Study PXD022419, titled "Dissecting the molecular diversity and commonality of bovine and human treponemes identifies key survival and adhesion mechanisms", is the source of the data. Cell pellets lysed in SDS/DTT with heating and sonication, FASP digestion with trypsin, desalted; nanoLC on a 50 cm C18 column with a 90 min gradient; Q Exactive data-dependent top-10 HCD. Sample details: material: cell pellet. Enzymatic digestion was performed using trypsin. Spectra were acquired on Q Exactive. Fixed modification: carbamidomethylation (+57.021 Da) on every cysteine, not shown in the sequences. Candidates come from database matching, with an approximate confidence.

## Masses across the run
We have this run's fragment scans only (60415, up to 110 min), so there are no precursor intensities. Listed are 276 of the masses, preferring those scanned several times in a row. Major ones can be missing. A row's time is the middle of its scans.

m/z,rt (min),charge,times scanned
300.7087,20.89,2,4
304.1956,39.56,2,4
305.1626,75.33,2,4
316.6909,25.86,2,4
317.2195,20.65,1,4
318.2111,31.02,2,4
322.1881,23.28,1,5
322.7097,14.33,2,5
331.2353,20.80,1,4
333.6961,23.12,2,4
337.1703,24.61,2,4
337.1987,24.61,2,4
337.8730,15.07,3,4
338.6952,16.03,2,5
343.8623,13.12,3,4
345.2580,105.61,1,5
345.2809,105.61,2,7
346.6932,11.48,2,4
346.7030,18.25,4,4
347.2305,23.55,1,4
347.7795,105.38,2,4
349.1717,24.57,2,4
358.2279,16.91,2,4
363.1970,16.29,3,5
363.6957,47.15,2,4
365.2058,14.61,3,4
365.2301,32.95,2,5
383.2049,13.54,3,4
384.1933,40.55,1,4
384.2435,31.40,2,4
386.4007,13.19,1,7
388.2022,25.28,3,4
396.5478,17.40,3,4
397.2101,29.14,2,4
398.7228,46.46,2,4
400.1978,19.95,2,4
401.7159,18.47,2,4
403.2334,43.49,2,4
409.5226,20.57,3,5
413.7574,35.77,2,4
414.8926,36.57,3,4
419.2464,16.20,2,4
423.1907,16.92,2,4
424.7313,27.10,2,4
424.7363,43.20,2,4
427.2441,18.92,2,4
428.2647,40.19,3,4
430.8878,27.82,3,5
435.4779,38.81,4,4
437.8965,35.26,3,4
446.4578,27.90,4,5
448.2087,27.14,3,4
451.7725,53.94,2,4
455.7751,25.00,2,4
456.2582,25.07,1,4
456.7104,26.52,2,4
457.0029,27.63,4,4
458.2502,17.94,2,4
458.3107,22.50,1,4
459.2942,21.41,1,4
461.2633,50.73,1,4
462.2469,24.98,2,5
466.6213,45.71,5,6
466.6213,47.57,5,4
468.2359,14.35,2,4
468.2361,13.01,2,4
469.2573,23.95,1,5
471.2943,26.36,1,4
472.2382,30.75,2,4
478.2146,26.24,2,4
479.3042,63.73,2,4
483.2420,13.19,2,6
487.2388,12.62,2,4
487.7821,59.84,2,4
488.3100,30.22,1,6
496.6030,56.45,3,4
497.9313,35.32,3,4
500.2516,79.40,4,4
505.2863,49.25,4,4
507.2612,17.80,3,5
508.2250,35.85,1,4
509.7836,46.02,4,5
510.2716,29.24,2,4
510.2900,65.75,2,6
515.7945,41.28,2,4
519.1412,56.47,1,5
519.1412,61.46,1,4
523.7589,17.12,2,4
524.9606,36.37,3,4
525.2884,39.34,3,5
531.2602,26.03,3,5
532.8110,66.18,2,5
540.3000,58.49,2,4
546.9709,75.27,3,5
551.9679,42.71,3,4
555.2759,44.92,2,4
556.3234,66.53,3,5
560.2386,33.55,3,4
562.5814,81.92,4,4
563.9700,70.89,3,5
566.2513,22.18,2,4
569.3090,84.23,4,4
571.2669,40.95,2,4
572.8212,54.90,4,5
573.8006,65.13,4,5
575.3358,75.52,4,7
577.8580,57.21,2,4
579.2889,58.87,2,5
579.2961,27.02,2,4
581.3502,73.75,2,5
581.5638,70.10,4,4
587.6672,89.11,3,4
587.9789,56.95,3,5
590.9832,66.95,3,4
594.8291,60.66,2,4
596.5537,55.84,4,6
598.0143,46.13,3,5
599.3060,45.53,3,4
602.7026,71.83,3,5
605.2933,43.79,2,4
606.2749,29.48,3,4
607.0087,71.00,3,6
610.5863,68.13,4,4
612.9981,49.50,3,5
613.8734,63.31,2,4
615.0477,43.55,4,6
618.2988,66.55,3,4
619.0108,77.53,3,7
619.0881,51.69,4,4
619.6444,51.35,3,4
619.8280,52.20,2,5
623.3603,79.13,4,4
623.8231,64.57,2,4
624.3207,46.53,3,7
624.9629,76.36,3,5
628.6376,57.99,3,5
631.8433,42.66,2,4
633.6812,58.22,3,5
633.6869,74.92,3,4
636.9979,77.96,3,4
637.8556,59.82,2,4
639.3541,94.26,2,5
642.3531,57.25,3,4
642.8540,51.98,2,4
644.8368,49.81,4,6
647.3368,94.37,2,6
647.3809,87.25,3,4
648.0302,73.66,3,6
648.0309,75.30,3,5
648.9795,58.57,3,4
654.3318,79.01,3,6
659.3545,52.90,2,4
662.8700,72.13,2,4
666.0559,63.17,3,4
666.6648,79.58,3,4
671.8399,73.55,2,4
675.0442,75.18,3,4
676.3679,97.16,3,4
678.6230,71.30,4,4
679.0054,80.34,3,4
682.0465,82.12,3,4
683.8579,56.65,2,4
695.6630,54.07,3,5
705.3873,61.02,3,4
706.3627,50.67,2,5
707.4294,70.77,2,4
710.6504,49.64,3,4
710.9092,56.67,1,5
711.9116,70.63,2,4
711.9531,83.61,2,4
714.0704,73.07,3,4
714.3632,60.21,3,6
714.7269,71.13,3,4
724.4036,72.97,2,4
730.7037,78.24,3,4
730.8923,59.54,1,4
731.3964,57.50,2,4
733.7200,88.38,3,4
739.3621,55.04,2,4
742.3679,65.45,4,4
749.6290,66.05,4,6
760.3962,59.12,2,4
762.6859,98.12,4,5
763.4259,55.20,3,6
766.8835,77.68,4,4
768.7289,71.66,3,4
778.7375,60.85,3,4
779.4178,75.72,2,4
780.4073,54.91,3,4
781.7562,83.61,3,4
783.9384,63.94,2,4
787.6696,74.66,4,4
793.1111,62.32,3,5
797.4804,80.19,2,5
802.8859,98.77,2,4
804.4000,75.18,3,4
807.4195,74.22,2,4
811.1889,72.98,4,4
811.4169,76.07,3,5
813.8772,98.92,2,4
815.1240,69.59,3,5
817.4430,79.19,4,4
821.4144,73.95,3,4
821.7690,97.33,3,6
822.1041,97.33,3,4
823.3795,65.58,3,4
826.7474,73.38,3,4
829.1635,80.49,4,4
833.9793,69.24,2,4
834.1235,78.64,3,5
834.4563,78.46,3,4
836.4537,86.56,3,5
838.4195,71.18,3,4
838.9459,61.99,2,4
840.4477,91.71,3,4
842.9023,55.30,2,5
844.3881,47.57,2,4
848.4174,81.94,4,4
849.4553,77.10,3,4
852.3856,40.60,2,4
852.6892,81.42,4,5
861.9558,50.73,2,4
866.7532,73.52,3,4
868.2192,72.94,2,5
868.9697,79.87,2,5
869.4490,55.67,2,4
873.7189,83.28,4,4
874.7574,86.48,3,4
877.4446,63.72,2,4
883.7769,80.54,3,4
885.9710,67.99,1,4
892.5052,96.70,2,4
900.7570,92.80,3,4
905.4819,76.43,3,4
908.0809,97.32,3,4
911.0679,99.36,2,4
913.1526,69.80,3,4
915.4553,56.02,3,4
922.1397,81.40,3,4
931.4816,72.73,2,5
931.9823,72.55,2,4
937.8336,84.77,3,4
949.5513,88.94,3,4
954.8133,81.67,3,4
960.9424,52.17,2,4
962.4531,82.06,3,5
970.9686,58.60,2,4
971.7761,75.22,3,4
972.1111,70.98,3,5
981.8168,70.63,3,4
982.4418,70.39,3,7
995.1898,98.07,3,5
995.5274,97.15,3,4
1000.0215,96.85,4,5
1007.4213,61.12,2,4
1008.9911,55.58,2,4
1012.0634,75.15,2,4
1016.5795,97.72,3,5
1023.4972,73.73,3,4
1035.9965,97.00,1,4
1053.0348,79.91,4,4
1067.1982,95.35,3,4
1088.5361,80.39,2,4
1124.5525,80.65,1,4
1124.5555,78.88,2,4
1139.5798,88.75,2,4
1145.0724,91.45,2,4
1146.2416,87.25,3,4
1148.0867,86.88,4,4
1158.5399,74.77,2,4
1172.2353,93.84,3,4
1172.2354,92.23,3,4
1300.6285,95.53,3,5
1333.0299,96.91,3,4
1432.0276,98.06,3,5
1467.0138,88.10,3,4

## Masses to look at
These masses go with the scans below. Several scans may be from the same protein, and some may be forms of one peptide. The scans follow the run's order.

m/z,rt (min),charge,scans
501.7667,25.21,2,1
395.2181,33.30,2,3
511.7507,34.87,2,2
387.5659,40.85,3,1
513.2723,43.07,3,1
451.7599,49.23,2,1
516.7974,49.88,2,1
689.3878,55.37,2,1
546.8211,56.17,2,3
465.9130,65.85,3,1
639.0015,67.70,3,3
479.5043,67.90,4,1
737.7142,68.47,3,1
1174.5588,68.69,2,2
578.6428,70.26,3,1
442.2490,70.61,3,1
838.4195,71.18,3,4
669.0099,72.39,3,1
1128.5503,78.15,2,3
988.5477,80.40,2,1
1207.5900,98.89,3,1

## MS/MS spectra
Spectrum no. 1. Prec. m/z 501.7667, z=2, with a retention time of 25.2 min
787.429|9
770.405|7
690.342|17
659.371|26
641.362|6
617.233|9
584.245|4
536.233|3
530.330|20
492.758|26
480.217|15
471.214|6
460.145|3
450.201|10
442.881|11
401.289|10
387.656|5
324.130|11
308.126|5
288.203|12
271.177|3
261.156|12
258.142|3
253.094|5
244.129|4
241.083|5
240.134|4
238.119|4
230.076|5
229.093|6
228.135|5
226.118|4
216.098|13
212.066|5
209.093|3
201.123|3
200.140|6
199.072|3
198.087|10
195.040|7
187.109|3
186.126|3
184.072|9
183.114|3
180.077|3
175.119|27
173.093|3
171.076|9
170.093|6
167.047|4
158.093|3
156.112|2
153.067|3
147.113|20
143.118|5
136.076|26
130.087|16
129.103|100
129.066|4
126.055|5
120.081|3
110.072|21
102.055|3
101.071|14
Peak assignments: 175.119 (y1 +R), 288.203 (y2 +I), 401.289 (y3 +I), 530.330 (y4 +E), 659.371 (y5 +E), 787.429 (y6 +Q), 216.098 (b2 +QS), 158.093 (y1-NH3), 271.177 (y2-NH3), 641.362 (y5-H2O), 770.405 (y6-NH3), 198.087 (b2-H2O), 199.072 (b2-NH3), 101.071 (a1), 492.758 (parent-H2O++), 102.055 (immonium E)
Peptide call: QSQEEIIR (almost certain)

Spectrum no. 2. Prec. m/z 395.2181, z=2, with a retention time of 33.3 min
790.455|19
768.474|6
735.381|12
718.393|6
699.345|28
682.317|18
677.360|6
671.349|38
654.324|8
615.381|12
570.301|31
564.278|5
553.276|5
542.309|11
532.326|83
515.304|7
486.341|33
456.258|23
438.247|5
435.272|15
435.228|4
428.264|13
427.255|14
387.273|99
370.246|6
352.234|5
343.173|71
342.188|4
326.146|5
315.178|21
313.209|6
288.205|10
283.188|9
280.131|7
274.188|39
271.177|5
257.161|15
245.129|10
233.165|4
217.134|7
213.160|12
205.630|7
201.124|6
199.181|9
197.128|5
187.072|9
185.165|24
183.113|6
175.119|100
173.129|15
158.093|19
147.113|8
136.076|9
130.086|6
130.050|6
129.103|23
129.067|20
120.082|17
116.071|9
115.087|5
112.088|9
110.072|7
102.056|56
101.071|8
Peak assignments: 175.119 (y1 +R), 288.205 (y2 +I), 435.272 (y3 +F), 532.326 (y4 +P), 718.393 (y6 +GE), 129.067 (b2 +AG), 158.093 (y1-NH3), 271.177 (y2-NH3), 515.304 (y4-NH3), 101.071 (a2), 102.056 (immonium E), 112.088 (immonium R-NH3), 120.082 (immonium F)
Peptide call: AGEPFIR (almost certain)
Looks chimeric with: RGEINEVLVR, charge 3, m/z 395.56; its peaks: 274.188 (y2), 343.173 (b3), 387.273 (y3), 456.258 (b4), 486.341 (y4), 570.301 (b5), 615.381 (y5), 699.345 (b6)

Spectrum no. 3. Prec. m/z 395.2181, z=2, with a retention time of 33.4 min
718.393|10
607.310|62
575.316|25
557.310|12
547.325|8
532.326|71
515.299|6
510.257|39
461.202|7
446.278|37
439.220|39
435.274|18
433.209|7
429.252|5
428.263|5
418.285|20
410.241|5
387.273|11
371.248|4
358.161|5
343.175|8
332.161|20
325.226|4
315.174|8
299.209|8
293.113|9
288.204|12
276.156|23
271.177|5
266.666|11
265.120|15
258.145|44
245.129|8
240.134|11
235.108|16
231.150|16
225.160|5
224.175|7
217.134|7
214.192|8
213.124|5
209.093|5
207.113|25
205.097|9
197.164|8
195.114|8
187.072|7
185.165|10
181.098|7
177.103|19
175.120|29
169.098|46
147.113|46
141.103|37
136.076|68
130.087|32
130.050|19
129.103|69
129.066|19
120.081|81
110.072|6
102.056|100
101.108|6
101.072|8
The same precursor as scan 2 and at about the same time. Shared peaks include that scan's b2, y1, y2, y3, y4 and y6.
Peak assignments: 175.120 (y1 +R), 288.204 (y2 +I), 435.274 (y3 +F), 532.326 (y4 +P), 266.666 (y4++), 718.393 (y6 +GE), 129.066 (b2 +AG), 271.177 (y2-NH3), 515.299 (y4-NH3), 101.072 (a2), 102.056 (immonium E), 120.081 (immonium F)
Peptide call: AGEPFIR (almost certain)
Looks chimeric with: KLGFEPAYEK, charge 3, m/z 394.55; its peaks: 147.113 (y1), 276.156 (y2), 299.209 (b3), 439.220 (y3), 446.278 (b4), 510.257 (y4), 607.310 (y5)

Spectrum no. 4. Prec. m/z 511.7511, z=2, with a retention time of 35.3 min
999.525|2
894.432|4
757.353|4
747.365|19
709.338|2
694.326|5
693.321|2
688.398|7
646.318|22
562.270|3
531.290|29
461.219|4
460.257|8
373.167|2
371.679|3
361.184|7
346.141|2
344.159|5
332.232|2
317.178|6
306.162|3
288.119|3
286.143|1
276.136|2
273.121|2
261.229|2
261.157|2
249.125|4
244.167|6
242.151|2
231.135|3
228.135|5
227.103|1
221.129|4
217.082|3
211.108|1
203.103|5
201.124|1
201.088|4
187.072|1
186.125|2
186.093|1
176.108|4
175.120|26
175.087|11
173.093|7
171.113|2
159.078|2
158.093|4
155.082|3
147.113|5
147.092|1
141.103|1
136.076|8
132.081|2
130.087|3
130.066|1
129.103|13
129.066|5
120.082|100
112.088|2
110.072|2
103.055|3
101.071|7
Peak assignments: 175.120 (y1 +R), 361.184 (y3 +AD), 460.257 (y4 +V), 531.290 (y5 +A), 646.318 (y6 +D), 747.365 (y7 +T), 894.432 (y8 +F), 129.066 (b2 +GA), 276.136 (b3 +F), 158.093 (y1-NH3), 273.121 (y2-NH3), 344.159 (y3-NH3), 101.071 (a2), 159.078 (int DA-CO), 171.113 (int AV), 187.072 (int DA), 217.082 (int TD), 221.129 (int FT-CO), 242.151 (int AVA), 249.125 (int FT), 286.143 (int DAV), 288.119 (int TDA), 112.088 (immonium R-NH3), 120.082 (immonium F)
Peptide call: GAFTDAVADR (almost certain)

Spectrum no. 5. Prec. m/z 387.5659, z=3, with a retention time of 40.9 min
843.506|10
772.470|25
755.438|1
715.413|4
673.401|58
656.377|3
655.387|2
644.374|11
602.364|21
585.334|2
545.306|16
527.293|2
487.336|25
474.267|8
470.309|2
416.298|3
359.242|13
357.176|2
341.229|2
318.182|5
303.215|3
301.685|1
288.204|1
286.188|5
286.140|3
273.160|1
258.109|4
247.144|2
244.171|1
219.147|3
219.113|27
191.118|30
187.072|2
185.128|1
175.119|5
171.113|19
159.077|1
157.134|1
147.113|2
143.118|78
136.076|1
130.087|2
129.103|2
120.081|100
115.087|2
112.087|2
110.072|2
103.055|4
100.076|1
Peak assignments: 147.113 (y1 +K), 303.215 (y2 +R), 416.298 (y3 +I), 487.336 (y4 +A), 244.171 (y4++), 602.364 (y5 +D), 301.685 (y5++), 673.401 (y6 +A), 772.470 (y7 +V), 843.506 (y8 +A), 171.113 (b2 +AV), 318.182 (b3 +F), 129.103 (y1-H2O), 130.087 (y1-NH3), 286.188 (y2-NH3), 470.309 (y4-NH3), 585.334 (y5-NH3), 655.387 (y6-H2O), 656.377 (y6-NH3), 755.438 (y7-NH3), 143.118 (a2), 157.134 (int AI-CO), 159.077 (int AD-CO), 185.128 (int AI), 187.072 (int AD), 191.118 (int FA-CO), 219.113 (int FA), 247.144 (int VF), 258.109 (int ADA), 286.140 (int VAD), 341.229 (int AIR), 357.176 (int AVAD), 112.087 (immonium R-NH3), 120.081 (immonium F)
Peptide call: AVFAVADAIRK (almost certain)

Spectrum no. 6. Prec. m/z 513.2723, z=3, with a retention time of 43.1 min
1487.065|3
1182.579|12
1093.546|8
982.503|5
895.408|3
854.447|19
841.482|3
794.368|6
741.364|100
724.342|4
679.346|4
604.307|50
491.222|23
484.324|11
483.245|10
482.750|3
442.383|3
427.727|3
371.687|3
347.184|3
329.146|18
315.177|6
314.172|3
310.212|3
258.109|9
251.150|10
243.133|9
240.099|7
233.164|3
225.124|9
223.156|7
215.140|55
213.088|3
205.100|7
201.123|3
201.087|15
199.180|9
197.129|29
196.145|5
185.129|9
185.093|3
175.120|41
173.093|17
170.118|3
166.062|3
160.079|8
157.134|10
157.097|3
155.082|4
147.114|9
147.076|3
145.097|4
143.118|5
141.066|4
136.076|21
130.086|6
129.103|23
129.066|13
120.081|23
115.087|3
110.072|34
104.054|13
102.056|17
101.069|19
Peak assignments: 175.120 (y1 +R), 491.222 (y4 +NSD), 604.307 (y5 +L), 741.364 (y6 +H), 854.447 (y7 +I), 427.727 (y7++), 982.503 (y8 +Q), 1182.579 (y10 +AE), 243.133 (b2 +EL), 724.342 (y6-NH3), 482.750 (y8-H2O++), 483.245 (y8-NH3++), 1093.546 (y9-H2O), 225.124 (b2-H2O), 102.056 (a1), 215.140 (a2), 157.134 (int IA-CO), 173.093 (int AE-CO), 185.129 (int IA), 201.087 (int AE), 223.156 (int IH-CO), 240.099 (int EQ-H2O), 251.150 (int IH), 258.109 (int EQ), 314.172 (int IAE), 329.146 (int AEQ), 110.072 (immonium H)
Peptide call: ELIAEQIHLNSDR (almost certain)

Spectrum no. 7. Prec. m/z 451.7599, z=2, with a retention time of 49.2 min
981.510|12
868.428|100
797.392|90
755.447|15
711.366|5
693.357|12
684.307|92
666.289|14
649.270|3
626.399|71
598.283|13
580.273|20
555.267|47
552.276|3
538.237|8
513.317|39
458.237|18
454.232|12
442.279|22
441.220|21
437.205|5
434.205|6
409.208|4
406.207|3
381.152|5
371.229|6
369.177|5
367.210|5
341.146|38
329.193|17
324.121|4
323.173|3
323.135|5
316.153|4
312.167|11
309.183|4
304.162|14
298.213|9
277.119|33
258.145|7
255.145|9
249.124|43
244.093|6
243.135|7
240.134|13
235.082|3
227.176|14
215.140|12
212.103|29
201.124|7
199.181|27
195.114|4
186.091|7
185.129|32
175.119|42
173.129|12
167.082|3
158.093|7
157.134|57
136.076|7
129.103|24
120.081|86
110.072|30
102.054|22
Peak assignments: 175.119 (y1 +R), 329.193 (y3 +GP), 442.279 (y4 +L), 513.317 (y5 +A), 626.399 (y6 +I), 755.447 (y7 +E), 277.119 (b2 +FE), 158.093 (y1-NH3), 255.145 (y2-NH3), 312.167 (y3-NH3), 249.124 (a2), 298.213 (int IAL), 102.054 (immonium E), 120.081 (immonium F)
Peptide call: FEIALGPR (almost certain)

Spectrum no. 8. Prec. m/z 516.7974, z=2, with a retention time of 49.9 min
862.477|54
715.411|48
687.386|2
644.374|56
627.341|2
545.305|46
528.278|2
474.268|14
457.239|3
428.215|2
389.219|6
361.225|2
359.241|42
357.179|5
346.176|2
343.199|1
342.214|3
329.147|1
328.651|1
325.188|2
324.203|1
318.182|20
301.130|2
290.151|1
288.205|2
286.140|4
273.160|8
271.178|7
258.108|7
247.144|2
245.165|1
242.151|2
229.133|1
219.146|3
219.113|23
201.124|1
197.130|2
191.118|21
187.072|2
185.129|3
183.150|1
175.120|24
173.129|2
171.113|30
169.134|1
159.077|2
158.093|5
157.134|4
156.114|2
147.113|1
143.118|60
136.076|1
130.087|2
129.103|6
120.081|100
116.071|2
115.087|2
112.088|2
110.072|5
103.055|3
Relative to scan 5, this peptide measures about 128.10 Da lighter. Recurring here: scan 5's b2 and b3. Moved by the same mass: scan 5's y2 to 175.120 (y1 here), y3 to 288.205 (y2 here), y4 to 359.241 (y3 here), y5 to 474.268 (y4 here), y6 to 545.305 (y5 here).
Peak assignments: 175.120 (y1 +R), 288.205 (y2 +I), 359.241 (y3 +A), 474.268 (y4 +D), 545.305 (y5 +A), 273.160 (y5++), 644.374 (y6 +V), 715.411 (y7 +A), 862.477 (y8 +F), 171.113 (b2 +AV), 318.182 (b3 +F), 389.219 (b4 +A), 158.093 (y1-NH3), 271.178 (y2-NH3), 342.214 (y3-NH3), 457.239 (y4-NH3), 528.278 (y5-NH3), 627.341 (y6-NH3), 143.118 (a2), 361.225 (a4), 157.134 (int AI-CO), 159.077 (int AD-CO), 185.129 (int AI), 187.072 (int AD), 191.118 (int FA-CO), 219.113 (int FA), 242.151 (int AVA), 247.144 (int VF), 258.108 (int ADA), 286.140 (int VAD), 357.179 (int AVAD), 112.088 (immonium R-NH3), 120.081 (immonium F)
Peptide call: AVFAVADAIR (almost certain)

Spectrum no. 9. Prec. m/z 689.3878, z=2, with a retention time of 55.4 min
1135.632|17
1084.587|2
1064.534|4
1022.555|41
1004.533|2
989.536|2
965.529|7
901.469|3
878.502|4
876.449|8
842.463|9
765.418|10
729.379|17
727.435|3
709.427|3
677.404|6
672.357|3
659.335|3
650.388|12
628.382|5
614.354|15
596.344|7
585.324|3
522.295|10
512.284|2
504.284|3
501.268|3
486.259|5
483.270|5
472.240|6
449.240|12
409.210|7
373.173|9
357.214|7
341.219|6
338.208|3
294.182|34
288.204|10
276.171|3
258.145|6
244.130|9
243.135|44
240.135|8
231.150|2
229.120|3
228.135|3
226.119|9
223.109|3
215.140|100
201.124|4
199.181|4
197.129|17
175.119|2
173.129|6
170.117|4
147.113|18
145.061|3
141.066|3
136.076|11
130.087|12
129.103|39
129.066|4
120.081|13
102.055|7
Peak assignments: 147.113 (y1 +K), 294.182 (y2 +F), 409.210 (y3 +D), 522.295 (y4 +L), 650.388 (y5 +K), 765.418 (y6 +D), 878.502 (y7 +L), 965.529 (y8 +S), 483.270 (y8++), 1022.555 (y9 +G), 1135.632 (y10 +I), 243.135 (b2 +EL), 1084.587 (b10), 129.103 (y1-H2O), 130.087 (y1-NH3), 276.171 (y2-H2O), 504.284 (y4-H2O), 338.208 (b3-H2O), 102.055 (a1), 215.140 (a2), 145.061 (int GS), 173.129 (int SL-CO), 201.124 (int SL), 229.120 (int LD), 240.135 (int IGS-H2O), 244.130 (int DK), 258.145 (int IGS), 357.214 (int LDK), 373.173 (int GSLD), 472.240 (int DKLD), 120.081 (immonium F)
Peptide call: ELIGSLDKLDFK (almost certain)

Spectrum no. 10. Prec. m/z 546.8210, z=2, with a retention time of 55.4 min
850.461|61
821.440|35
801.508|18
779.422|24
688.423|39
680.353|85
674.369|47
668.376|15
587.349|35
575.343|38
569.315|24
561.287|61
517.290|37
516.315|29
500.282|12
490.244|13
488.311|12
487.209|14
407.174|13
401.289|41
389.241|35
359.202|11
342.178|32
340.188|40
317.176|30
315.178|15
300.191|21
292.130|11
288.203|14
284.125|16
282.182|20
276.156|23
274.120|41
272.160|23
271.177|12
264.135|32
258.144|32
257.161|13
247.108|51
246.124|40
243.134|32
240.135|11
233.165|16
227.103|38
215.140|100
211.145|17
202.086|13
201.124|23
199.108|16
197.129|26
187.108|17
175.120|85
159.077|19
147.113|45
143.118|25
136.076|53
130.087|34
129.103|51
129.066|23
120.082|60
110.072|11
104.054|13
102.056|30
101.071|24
Peak assignments: 147.113 (y1 +K), 276.156 (y2 +E), 389.241 (y3 +L), 488.311 (y4 +V), 575.343 (y5 +S), 688.423 (y6 +L), 801.508 (y7 +I), 292.130 (b2 +QY), 129.103 (y1-H2O), 130.087 (y1-NH3), 258.144 (y2-H2O), 274.120 (b2-H2O), 101.071 (a1), 264.135 (a2), 282.182 (int LSV-H2O), 300.191 (int LSV), 102.056 (immonium E), 136.076 (immonium Y)
Peptide call: QYILSVLEK (almost certain)
Looks chimeric with: LPELPEGANQADILR, charge 3, m/z 545.96; its peaks: 175.120 (y1), 211.145 (b2), 288.203 (y2), 340.188 (b3), 401.289 (y3), 516.315 (y4), 587.349 (y5)

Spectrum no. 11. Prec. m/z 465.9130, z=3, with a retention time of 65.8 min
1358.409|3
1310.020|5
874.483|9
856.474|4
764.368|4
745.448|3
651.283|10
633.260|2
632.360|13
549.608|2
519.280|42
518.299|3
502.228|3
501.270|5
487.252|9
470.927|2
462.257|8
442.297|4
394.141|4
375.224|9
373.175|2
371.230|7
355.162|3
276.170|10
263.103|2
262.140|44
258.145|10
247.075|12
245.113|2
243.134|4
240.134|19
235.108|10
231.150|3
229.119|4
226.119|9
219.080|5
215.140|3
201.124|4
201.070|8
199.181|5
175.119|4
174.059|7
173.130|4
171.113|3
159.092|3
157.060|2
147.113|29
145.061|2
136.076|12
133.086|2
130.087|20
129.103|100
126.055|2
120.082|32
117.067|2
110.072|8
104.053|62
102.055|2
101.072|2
Peak assignments: 147.113 (y1 +K), 262.140 (y2 +D), 375.224 (y3 +L), 462.257 (y4 +S), 519.280 (y5 +G), 632.360 (y6 +I), 745.448 (y7 +L), 874.483 (y8 +E), 247.075 (b2 +MD), 394.141 (b3 +F), 651.283 (b5 +KE), 764.368 (b6 +L), 129.103 (y1-H2O), 130.087 (y1-NH3), 245.113 (y2-NH3), 501.270 (y5-H2O), 856.474 (y8-H2O), 219.080 (a2), 117.067 (int GS-CO), 145.061 (int GS), 171.113 (int IG), 173.130 (int SL-CO), 201.124 (int SL), 215.140 (int EL-CO), 229.119 (int LD), 235.108 (int DF-CO), 240.134 (int KE-H2O), 243.134 (int EL), 258.145 (int KE), 263.103 (int DF), 276.170 (int FK), 371.230 (int KEL), 373.175 (int GSLD), 518.299 (int FKEL), 102.055 (immonium E), 104.053 (immonium M), 120.082 (immonium F)
Peptide call: MDFKELIGSLDK (almost certain)

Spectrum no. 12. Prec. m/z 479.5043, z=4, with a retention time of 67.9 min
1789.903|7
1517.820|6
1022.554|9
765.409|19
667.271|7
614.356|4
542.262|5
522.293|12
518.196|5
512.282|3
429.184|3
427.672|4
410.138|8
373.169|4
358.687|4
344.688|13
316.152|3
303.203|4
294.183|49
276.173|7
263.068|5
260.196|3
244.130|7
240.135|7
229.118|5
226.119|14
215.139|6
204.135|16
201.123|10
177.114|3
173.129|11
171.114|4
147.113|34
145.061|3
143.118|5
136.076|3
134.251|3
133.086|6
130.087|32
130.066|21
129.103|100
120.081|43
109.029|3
Against scan 9, this peptide measures about 537.23 Da heavier. The peaks in common include that scan's y1, y2, y4, y6 and y9.
Peak assignments: 147.113 (y1 +K), 294.183 (y2 +F), 522.293 (y4 +LD), 765.409 (y6 +DK), 1022.554 (y9 +GSL), 263.068 (b2 +M[+15.9949]D), 410.138 (b3 +F), 667.271 (b5 +KE), 129.103 (y1-H2O), 130.087 (y1-NH3), 276.173 (y2-H2O), 143.118 (int IG-CO), 145.061 (int GS), 171.114 (int IG), 173.129 (int SL-CO), 201.123 (int SL), 229.118 (int LD), 244.130 (int DK), 316.152 (int SLD), 373.169 (int GSLD), 120.081 (immonium F)
Peptide call: M[+15.9949]DFKELIGSLDKLDFK (almost certain)

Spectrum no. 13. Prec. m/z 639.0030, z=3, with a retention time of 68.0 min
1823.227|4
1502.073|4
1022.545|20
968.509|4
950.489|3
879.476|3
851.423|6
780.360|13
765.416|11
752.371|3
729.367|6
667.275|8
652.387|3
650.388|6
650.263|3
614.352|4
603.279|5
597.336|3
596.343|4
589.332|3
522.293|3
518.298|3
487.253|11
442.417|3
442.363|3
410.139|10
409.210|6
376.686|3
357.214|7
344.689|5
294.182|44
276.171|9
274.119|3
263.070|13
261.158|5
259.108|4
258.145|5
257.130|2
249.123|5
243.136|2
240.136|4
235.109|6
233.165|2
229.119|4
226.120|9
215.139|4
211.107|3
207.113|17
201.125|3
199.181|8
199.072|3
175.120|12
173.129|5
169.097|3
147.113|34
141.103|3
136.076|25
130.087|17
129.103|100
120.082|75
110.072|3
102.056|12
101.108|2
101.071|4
Same neutral mass as scan 12, at another charge and at about the same time. Recurring here: scan 12's b2, b3, b5, y1, y2, y4, y6 and y9.
Peak assignments: 147.113 (y1 +K), 294.182 (y2 +F), 409.210 (y3 +D), 522.293 (y4 +L), 650.388 (y5 +K), 765.416 (y6 +D), 1022.545 (y9 +GSL), 263.070 (b2 +M[+15.9949]D), 410.139 (b3 +F), 667.275 (b5 +KE), 780.360 (b6 +L), 129.103 (y1-H2O), 130.087 (y1-NH3), 276.171 (y2-H2O), 199.072 (b2-CH4SO), 603.279 (b5-CH4SO), 752.371 (a6), 173.129 (int SL-CO), 201.125 (int SL), 215.139 (int EL-CO), 229.119 (int LD), 240.136 (int KE-H2O), 243.136 (int EL), 258.145 (int KE), 357.214 (int LDK), 518.298 (int FKEL), 101.108 (immonium K), 102.056 (immonium E), 120.082 (immonium F)
Peptide call: M[+15.9949]DFKELIGSLDKLDFK (almost certain)

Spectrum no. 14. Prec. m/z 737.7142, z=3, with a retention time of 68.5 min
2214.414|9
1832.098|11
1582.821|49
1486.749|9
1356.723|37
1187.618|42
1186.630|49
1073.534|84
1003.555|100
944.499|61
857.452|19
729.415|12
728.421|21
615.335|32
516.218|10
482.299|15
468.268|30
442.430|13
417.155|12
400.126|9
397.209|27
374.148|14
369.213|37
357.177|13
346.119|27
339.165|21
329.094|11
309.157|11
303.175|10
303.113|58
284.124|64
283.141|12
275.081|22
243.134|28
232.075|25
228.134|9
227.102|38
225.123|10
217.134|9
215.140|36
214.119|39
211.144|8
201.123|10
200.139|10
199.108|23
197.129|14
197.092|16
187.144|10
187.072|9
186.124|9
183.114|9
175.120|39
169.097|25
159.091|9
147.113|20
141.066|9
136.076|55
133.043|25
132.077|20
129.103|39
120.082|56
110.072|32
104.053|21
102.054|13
Peak assignments: 175.120 (y1 +R), 468.268 (y4 +GHV), 615.335 (y5 +F), 728.421 (y6 +L), 857.452 (y7 +E), 944.499 (y8 +S), 1073.534 (y9 +E), 1186.630 (y10 +L), 1356.723 (y12 +GL), 1582.821 (y14 +PE), 214.119 (b2 +VN), 374.148 (b3 +C), 516.218 (b5 +AA), 197.092 (b2-NH3), 186.124 (a2), 284.124 (int PEG), 303.113 (int CAA), 346.119 (int NCA), 397.209 (int LPEG), 417.155 (int NCAA), 102.054 (immonium E), 110.072 (immonium H), 120.082 (immonium F), 133.043 (immonium C(cam))
Peptide call: VNCAALPEGLLESELFGHVR (almost certain)

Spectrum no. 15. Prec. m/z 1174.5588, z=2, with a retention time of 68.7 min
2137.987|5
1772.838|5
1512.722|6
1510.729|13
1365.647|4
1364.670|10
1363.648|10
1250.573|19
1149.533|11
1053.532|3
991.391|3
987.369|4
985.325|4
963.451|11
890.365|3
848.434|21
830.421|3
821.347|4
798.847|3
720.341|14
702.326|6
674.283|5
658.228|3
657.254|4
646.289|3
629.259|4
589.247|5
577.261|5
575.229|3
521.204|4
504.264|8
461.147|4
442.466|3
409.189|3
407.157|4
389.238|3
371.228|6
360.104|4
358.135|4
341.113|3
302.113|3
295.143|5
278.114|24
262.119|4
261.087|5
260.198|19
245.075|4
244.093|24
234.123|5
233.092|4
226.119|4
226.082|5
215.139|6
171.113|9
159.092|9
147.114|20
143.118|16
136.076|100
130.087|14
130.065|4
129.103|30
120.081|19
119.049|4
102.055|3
Peak assignments: 147.114 (y1 +K), 260.198 (y2 +L), 389.238 (y3 +E), 504.264 (y4 +D), 720.341 (y6 +TD), 848.434 (y7 +K), 963.451 (y8 +D), 1149.533 (y9 +W), 1250.573 (y10 +T), 1363.648 (y11 +L), 1510.729 (y12 +F), 171.113 (b2 +GL), 577.261 (b5 +YNE), 129.103 (y1-H2O), 130.087 (y1-NH3), 371.228 (y3-H2O), 702.326 (y6-H2O), 830.421 (y7-H2O), 674.283 (b6-NH3), 821.347 (b7-NH3), 143.118 (a2), 215.139 (int LT), 226.082 (int NE-H2O), 234.123 (int NF-CO), 244.093 (int NE), 245.075 (int DE), 262.119 (int NF), 278.114 (int YN), 295.143 (int FF), 302.113 (int WD), 358.135 (int NEN), 360.104 (int DDE), 407.157 (int YNE), 409.189 (int NFF), 461.147 (int TDDE), 102.055 (immonium E), 120.081 (immonium F), 136.076 (immonium Y), 159.092 (immonium W)
Peptide call: GLYNENFFLTWDKTDDELK (almost certain)

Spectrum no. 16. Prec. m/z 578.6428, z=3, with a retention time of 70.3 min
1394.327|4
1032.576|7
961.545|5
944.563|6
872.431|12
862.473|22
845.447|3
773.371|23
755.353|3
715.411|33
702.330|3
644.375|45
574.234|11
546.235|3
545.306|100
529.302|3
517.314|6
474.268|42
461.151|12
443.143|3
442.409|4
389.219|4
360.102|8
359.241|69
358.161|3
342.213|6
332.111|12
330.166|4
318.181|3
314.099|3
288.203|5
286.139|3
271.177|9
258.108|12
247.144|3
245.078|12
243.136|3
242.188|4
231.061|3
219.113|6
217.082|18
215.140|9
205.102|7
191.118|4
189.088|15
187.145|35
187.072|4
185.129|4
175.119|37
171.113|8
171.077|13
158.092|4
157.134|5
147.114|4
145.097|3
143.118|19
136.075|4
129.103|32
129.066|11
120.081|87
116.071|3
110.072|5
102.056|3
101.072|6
Against scan 8, the neutral mass is about 701.33 Da heavier. Recurring here: scan 8's y1, y2, y3, y4, y5, y6, y7 and y8. Moved by the same mass: that scan's b2 to 872.431 (b8 here).
Peak assignments: 175.119 (y1 +R), 288.203 (y2 +I), 359.241 (y3 +A), 474.268 (y4 +D), 545.306 (y5 +A), 644.375 (y6 +V), 715.411 (y7 +A), 862.473 (y8 +F), 961.545 (y9 +V), 1032.576 (y10 +A), 217.082 (b2 +TD), 332.111 (b3 +D), 461.151 (b4 +E), 574.234 (b5 +L), 702.330 (b6 +K), 773.371 (b7 +A), 872.431 (b8 +V), 158.092 (y1-NH3), 271.177 (y2-NH3), 342.213 (y3-NH3), 845.447 (y8-NH3), 314.099 (b3-H2O), 443.143 (b4-H2O), 755.353 (b7-H2O), 189.088 (a2), 143.118 (int AV-CO), 157.134 (int AI-CO), 171.113 (int AV), 185.129 (int AI), 187.072 (int AD), 191.118 (int FA-CO), 215.140 (int EL-CO), 219.113 (int FA), 231.061 (int DD), 242.188 (int LK), 243.136 (int EL), 245.078 (int DE), 247.144 (int VF), 258.108 (int ADA), 286.139 (int VAD), 318.181 (int AVF), 358.161 (int DEL), 360.102 (int DDE), 389.219 (int AVFA), 102.056 (immonium E), 120.081 (immonium F)
Peptide call: TDDELKAVFAVADAIR (almost certain)

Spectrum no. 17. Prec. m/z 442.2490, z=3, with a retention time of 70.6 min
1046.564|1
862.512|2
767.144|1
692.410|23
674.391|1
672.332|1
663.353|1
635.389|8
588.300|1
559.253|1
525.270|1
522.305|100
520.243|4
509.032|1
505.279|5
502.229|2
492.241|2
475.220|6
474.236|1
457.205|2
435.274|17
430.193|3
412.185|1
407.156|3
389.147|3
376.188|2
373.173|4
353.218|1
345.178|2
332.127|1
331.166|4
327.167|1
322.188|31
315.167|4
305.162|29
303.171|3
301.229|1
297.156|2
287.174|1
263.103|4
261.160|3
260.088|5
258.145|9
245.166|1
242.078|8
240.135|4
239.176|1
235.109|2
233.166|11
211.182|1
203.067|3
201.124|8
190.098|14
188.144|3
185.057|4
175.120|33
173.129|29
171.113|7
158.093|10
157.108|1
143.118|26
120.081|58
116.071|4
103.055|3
Peak assignments: 175.120 (y1 +R), 322.188 (y2 +F), 435.274 (y3 +I), 522.305 (y4 +S), 635.389 (y5 +I), 692.410 (y6 +G), 862.512 (y8 +GL), 261.160 (b2 +IF), 376.188 (b3 +D), 520.243 (b5 +SG), 157.108 (y1-H2O), 158.093 (y1-NH3), 305.162 (y2-NH3), 505.279 (y4-NH3), 1046.564 (y10-H2O), 502.229 (b5-H2O), 672.332 (b7-H2O), 233.166 (a2), 143.118 (int GL-CO), 171.113 (int GL), 173.129 (int IS-CO), 185.057 (int DS-H2O), 201.124 (int IS), 203.067 (int DS), 235.109 (int FD-CO), 240.135 (int SGL-H2O), 242.078 (int DSG-H2O), 258.145 (int SGL), 260.088 (int DSG), 263.103 (int FD), 315.167 (int SGLG), 373.173 (int DSGL), 407.156 (int FDSG), 120.081 (immonium F)
Peptide call: IFDSGLGISIFR (almost certain)

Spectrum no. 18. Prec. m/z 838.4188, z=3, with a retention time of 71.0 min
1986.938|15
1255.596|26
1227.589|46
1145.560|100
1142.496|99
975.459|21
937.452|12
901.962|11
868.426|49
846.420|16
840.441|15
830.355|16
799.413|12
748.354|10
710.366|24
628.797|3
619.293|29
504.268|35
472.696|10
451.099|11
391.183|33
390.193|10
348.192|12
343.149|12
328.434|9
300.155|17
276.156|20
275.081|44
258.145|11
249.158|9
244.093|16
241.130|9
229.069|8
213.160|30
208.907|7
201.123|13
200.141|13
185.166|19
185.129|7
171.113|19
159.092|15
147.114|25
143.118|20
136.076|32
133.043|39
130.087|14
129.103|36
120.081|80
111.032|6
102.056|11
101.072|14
Peak assignments: 147.114 (y1 +K), 276.156 (y2 +E), 391.183 (y3 +D), 504.268 (y4 +L), 619.293 (y5 +D), 846.420 (y7 +VQ), 975.459 (y8 +E), 1145.560 (y10 +GL), 710.366 (b6), 868.426 (b8 +SA), 1142.496 (b10 +CN), 1255.596 (b11 +L), 129.103 (y1-H2O), 130.087 (y1-NH3), 258.145 (y2-H2O), 241.130 (b2-NH3), 390.193 (b7-H2O++), 840.441 (a8), 1227.589 (a11), 143.118 (int LG-CO), 171.113 (int LG), 244.093 (int QD), 275.081 (int CN), 300.155 (int GLE), 101.072 (immonium Q), 102.056 (immonium E), 120.081 (immonium F), 133.043 (immonium C(cam))
Peptide call: TRFSFASACNLLGLEVQDLDEK (almost certain)

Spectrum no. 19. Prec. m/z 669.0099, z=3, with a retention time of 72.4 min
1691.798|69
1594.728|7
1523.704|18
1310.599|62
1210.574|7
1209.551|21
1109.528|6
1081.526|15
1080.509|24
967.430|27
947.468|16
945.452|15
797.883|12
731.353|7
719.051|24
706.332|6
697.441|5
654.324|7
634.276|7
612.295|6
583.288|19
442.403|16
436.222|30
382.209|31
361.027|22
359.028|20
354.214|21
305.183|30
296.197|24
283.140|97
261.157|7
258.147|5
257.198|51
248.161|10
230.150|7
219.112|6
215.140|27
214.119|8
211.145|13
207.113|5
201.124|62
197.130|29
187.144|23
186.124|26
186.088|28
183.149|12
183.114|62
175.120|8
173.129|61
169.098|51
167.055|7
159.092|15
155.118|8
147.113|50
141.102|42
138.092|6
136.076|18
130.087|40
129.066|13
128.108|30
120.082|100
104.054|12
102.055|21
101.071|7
Peak assignments: 147.113 (y1 +K), 248.161 (y2 +T), 797.883 (y15++), 1691.798 (y16 +P), 201.124 (b2 +TV), 130.087 (y1-NH3), 230.150 (y2-H2O), 183.114 (b2-H2O), 296.197 (b3-H2O), 173.129 (a2), 120.082 (immonium F)
Peptide call: TVLPCFNSTNPGAVLADTK (more likely than not)

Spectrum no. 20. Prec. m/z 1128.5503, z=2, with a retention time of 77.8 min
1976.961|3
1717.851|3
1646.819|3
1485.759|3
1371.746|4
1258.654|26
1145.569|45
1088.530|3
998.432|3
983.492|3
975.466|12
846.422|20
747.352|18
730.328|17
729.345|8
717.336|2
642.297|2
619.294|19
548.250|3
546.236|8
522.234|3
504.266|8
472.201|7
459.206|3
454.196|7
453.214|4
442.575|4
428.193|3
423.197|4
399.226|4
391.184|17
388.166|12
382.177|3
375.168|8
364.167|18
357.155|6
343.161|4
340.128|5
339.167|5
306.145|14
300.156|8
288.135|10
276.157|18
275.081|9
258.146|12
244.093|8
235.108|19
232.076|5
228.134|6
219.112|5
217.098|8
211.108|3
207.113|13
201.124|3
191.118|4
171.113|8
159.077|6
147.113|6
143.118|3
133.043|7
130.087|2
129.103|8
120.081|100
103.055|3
Compared with scan 18, this peptide measures about 257.15 Da lighter. Shared peaks include scan 18's y1, y2, y3, y4, y5, y7, y8 and y10. Shifted by that mass: scan 18's b6 to 453.214 (b4 here), b11 to 998.432 (b9 here).
Peak assignments: 147.113 (y1 +K), 276.157 (y2 +E), 391.184 (y3 +D), 504.266 (y4 +L), 619.294 (y5 +D), 747.352 (y6 +Q), 846.422 (y7 +V), 975.466 (y8 +E), 1145.569 (y10 +GL), 1258.654 (y11 +L), 1371.746 (y12 +L), 235.108 (b2 +FS), 382.177 (b3 +F), 453.214 (b4 +A), 998.432 (b9), 129.103 (y1-H2O), 130.087 (y1-NH3), 258.146 (y2-H2O), 729.345 (y6-H2O), 730.328 (y6-NH3), 217.098 (b2-H2O), 364.167 (b3-H2O), 522.234 (b5-H2O), 207.113 (a2), 143.118 (int LG-CO), 159.077 (int AS), 171.113 (int LG), 191.118 (int FA-CO), 219.112 (int FA), 228.134 (int NL), 232.076 (int AC), 244.093 (int QD), 275.081 (int CN), 288.135 (int SFA-H2O), 300.156 (int GLE), 306.145 (int SFA), 343.161 (int VQD), 388.166 (int CNL), 399.226 (int GLEV), 459.206 (int ACNL), 472.201 (int EVQD), 120.081 (immonium F), 133.043 (immonium C(cam))
Peptide call: FSFASACNLLGLEVQDLDEK (almost certain)

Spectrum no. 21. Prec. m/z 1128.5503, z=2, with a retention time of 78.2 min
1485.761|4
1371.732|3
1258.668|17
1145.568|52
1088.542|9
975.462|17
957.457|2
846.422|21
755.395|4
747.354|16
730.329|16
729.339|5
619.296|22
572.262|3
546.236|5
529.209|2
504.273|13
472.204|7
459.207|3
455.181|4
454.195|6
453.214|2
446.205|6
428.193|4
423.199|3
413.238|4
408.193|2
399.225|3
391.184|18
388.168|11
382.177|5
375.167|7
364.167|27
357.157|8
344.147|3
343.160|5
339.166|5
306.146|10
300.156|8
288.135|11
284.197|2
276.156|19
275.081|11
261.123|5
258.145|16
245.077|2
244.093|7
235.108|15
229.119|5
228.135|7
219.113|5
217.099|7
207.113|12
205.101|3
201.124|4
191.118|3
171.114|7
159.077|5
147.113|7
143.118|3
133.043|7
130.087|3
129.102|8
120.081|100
The same precursor as scan 20 and at about the same time. Recurring here: scan 20's y4, y5, y6, y7, y8, y10, y11 and y12.
Peak assignments: 147.113 (y1 +K), 276.156 (y2 +E), 391.184 (y3 +D), 504.273 (y4 +L), 619.296 (y5 +D), 747.354 (y6 +Q), 846.422 (y7 +V), 975.462 (y8 +E), 1088.542 (y9 +L), 1145.568 (y10 +G), 1258.668 (y11 +L), 1371.732 (y12 +L), 235.108 (b2 +FS), 382.177 (b3 +F), 453.214 (b4 +A), 129.102 (y1-H2O), 130.087 (y1-NH3), 258.145 (y2-H2O), 729.339 (y6-H2O), 730.329 (y6-NH3), 957.457 (y8-H2O), 217.099 (b2-H2O), 364.167 (b3-H2O), 207.113 (a2), 143.118 (int LG-CO), 159.077 (int AS), 171.114 (int LG), 191.118 (int FA-CO), 201.124 (int EV-CO), 219.113 (int FA), 228.135 (int NL), 229.119 (int EV), 244.093 (int QD), 245.077 (int DE), 275.081 (int CN), 284.197 (int LLG), 288.135 (int SFA-H2O), 300.156 (int GLE), 306.146 (int SFA), 343.160 (int VQD), 344.147 (int DLD), 388.168 (int CNL), 399.225 (int GLEV), 413.238 (int LGLE), 472.204 (int EVQD), 120.081 (immonium F), 133.043 (immonium C(cam))
Peptide call: FSFASACNLLGLEVQDLDEK (almost certain)

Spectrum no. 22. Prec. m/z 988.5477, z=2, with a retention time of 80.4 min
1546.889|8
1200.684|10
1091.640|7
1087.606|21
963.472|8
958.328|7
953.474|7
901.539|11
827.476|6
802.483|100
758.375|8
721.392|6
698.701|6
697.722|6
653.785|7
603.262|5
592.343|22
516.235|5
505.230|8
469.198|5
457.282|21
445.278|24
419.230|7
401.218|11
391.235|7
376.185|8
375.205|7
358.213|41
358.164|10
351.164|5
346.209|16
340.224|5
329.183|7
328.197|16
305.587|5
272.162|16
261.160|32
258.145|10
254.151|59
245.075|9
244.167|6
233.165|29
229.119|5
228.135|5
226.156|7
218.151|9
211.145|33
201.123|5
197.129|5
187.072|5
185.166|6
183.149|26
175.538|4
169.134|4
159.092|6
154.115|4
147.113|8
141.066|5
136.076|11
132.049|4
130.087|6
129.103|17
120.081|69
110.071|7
Peak assignments: 147.113 (y1 +K), 218.151 (y2 +A), 346.209 (y3 +Q), 445.278 (y4 +V), 592.343 (y5 +F), 802.483 (y7 +PL), 901.539 (y8 +V), 1087.606 (y10 +GE), 1200.684 (y11 +I), 272.162 (b3 +GTI), 419.230 (b4 +F), 129.103 (y1-H2O), 130.087 (y1-NH3), 201.123 (y2-NH3), 328.197 (y3-H2O), 329.183 (y3-NH3), 141.066 (b2-H2O), 254.151 (b3-H2O), 401.218 (b4-H2O), 758.375 (b7-H2O), 244.167 (a3), 391.235 (a4), 169.134 (int VP-CO), 183.149 (int PL-CO), 187.072 (int GE), 197.129 (int VP), 211.145 (int PL), 228.135 (int VQ), 229.119 (int LD), 233.165 (int IF-CO), 245.075 (int DE), 261.160 (int IF), 358.164 (int LDE), 358.213 (int PLF), 375.205 (int FVQ), 376.185 (int FLD), 457.282 (int VPLF), 505.230 (int FLDE), 120.081 (immonium F)
Peptide call: GTIFLDEIGEVPLFVQAK (almost certain)

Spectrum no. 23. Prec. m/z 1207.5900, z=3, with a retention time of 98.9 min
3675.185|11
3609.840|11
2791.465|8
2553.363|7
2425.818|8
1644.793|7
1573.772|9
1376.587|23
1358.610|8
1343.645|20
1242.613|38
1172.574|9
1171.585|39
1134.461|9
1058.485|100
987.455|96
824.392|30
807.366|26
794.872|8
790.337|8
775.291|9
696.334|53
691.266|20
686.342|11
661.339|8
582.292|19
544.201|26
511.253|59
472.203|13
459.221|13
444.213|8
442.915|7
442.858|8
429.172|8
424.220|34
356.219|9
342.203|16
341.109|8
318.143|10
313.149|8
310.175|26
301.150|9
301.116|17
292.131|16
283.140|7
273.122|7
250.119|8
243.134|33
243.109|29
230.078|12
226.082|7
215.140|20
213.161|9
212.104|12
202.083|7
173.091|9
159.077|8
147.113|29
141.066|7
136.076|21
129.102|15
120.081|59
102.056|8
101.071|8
Peak assignments: 147.113 (y1 +K), 310.175 (y2 +Y), 424.220 (y3 +N), 511.253 (y4 +S), 582.292 (y5 +A), 696.334 (y6 +N), 824.392 (y7 +Q), 987.455 (y8 +Y), 1058.485 (y9 +A), 1171.585 (y10 +L), 1242.613 (y11 +A), 1343.645 (y12 +T), 301.116 (b3 +ADN), 429.172 (b4 +Q), 544.201 (b5 +D), 691.266 (b6 +F), 1134.461 (b10), 1376.587 (b12 +LE), 129.102 (y1-H2O), 807.366 (y7-NH3), 775.291 (b7-NH3), 1358.610 (b12-H2O), 159.077 (a2), 273.122 (a3), 173.091 (int AT), 202.083 (int SN), 213.161 (int VL), 215.140 (int TL), 230.078 (int DN), 243.109 (int NQ), 243.134 (int LE), 283.140 (int ATQ-H2O), 292.131 (int YQ), 301.150 (int ATQ), 342.203 (int LEV), 356.219 (int LEL), 444.213 (int TLND), 472.203 (int NDLE), 101.071 (immonium Q), 102.056 (immonium E), 120.081 (immonium F), 136.076 (immonium Y)
Peptide call: ADNQDFTLNDLEVLELFATQTALAYQNASNYK (almost certain)

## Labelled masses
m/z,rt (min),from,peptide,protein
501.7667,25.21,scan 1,QSQEEIIR,GAF domain-containing protein (A0A0B7GTQ0)
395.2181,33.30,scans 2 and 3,AGEPFIR,GAF domain-containing protein (A0A0B7GTQ0)
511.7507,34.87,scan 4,GAFTDAVADR,GAF domain-containing protein (A0A0B7GTQ0)
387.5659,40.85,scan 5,AVFAVADAIRK,ygeW
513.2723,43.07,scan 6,ELIAEQIHLNSDR,GAF domain-containing protein (A0A0B7GTQ0)
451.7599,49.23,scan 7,FEIALGPR,GAF domain-containing protein (A0A0B7GTQ0)
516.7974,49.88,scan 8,AVFAVADAIR,ygeW
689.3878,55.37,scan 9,ELIGSLDKLDFK,ygeW
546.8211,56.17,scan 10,QYILSVLEK,GAF domain-containing protein (A0A0B7GTQ0)
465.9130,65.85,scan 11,MDFKELIGSLDK,ygeW
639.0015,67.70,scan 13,M[+15.9949]DFKELIGSLDKLDFK,ygeW
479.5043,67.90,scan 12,M[+15.9949]DFKELIGSLDKLDFK,ygeW
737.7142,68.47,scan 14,VNCAALPEGLLESELFGHVR,GAF domain-containing protein (A0A0B7GTQ0)
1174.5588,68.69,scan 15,GLYNENFFLTWDKTDDELK,ygeW
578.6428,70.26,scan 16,TDDELKAVFAVADAIR,ygeW
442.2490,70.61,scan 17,IFDSGLGISIFR,ygeW
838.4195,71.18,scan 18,TRFSFASACNLLGLEVQDLDEK,ygeW
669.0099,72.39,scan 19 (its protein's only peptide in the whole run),TVLPCFNSTNPGAVLADTK (uncertain),"ATPase (S6A941), if the peptide is right (rests on one peptide)"
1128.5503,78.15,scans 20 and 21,FSFASACNLLGLEVQDLDEK,ygeW
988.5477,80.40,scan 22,GTIFLDEIGEVPLFVQAK,GAF domain-containing protein (A0A0B7GTQ0)
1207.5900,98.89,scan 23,ADNQDFTLNDLEVLELFATQTALAYQNASNYK,GAF domain-containing protein (A0A0B7GTQ0)

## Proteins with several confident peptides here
- Scans 1, 2, 3, 4, 6, 7, 10, 14, 22 and 23: 9 peptides of GAF domain-containing protein (FUT82_07225, A0A0B7GTQ0, Treponema phagedenis). These scans cover residues 63-70, 142-181, 230-279, 289-306 and 463-471 of its 502 residues.
- Scans 5, 8, 9, 11, 12, 13, 15, 16, 17, 18, 20 and 21: 10 peptides of Knotted carbamoyltransferase YgeW (ygeW, A0A0B7GWW4, Treponema phagedenis). These scans cover residues 1-46, 56-67 and 73-94 of its 397 residues.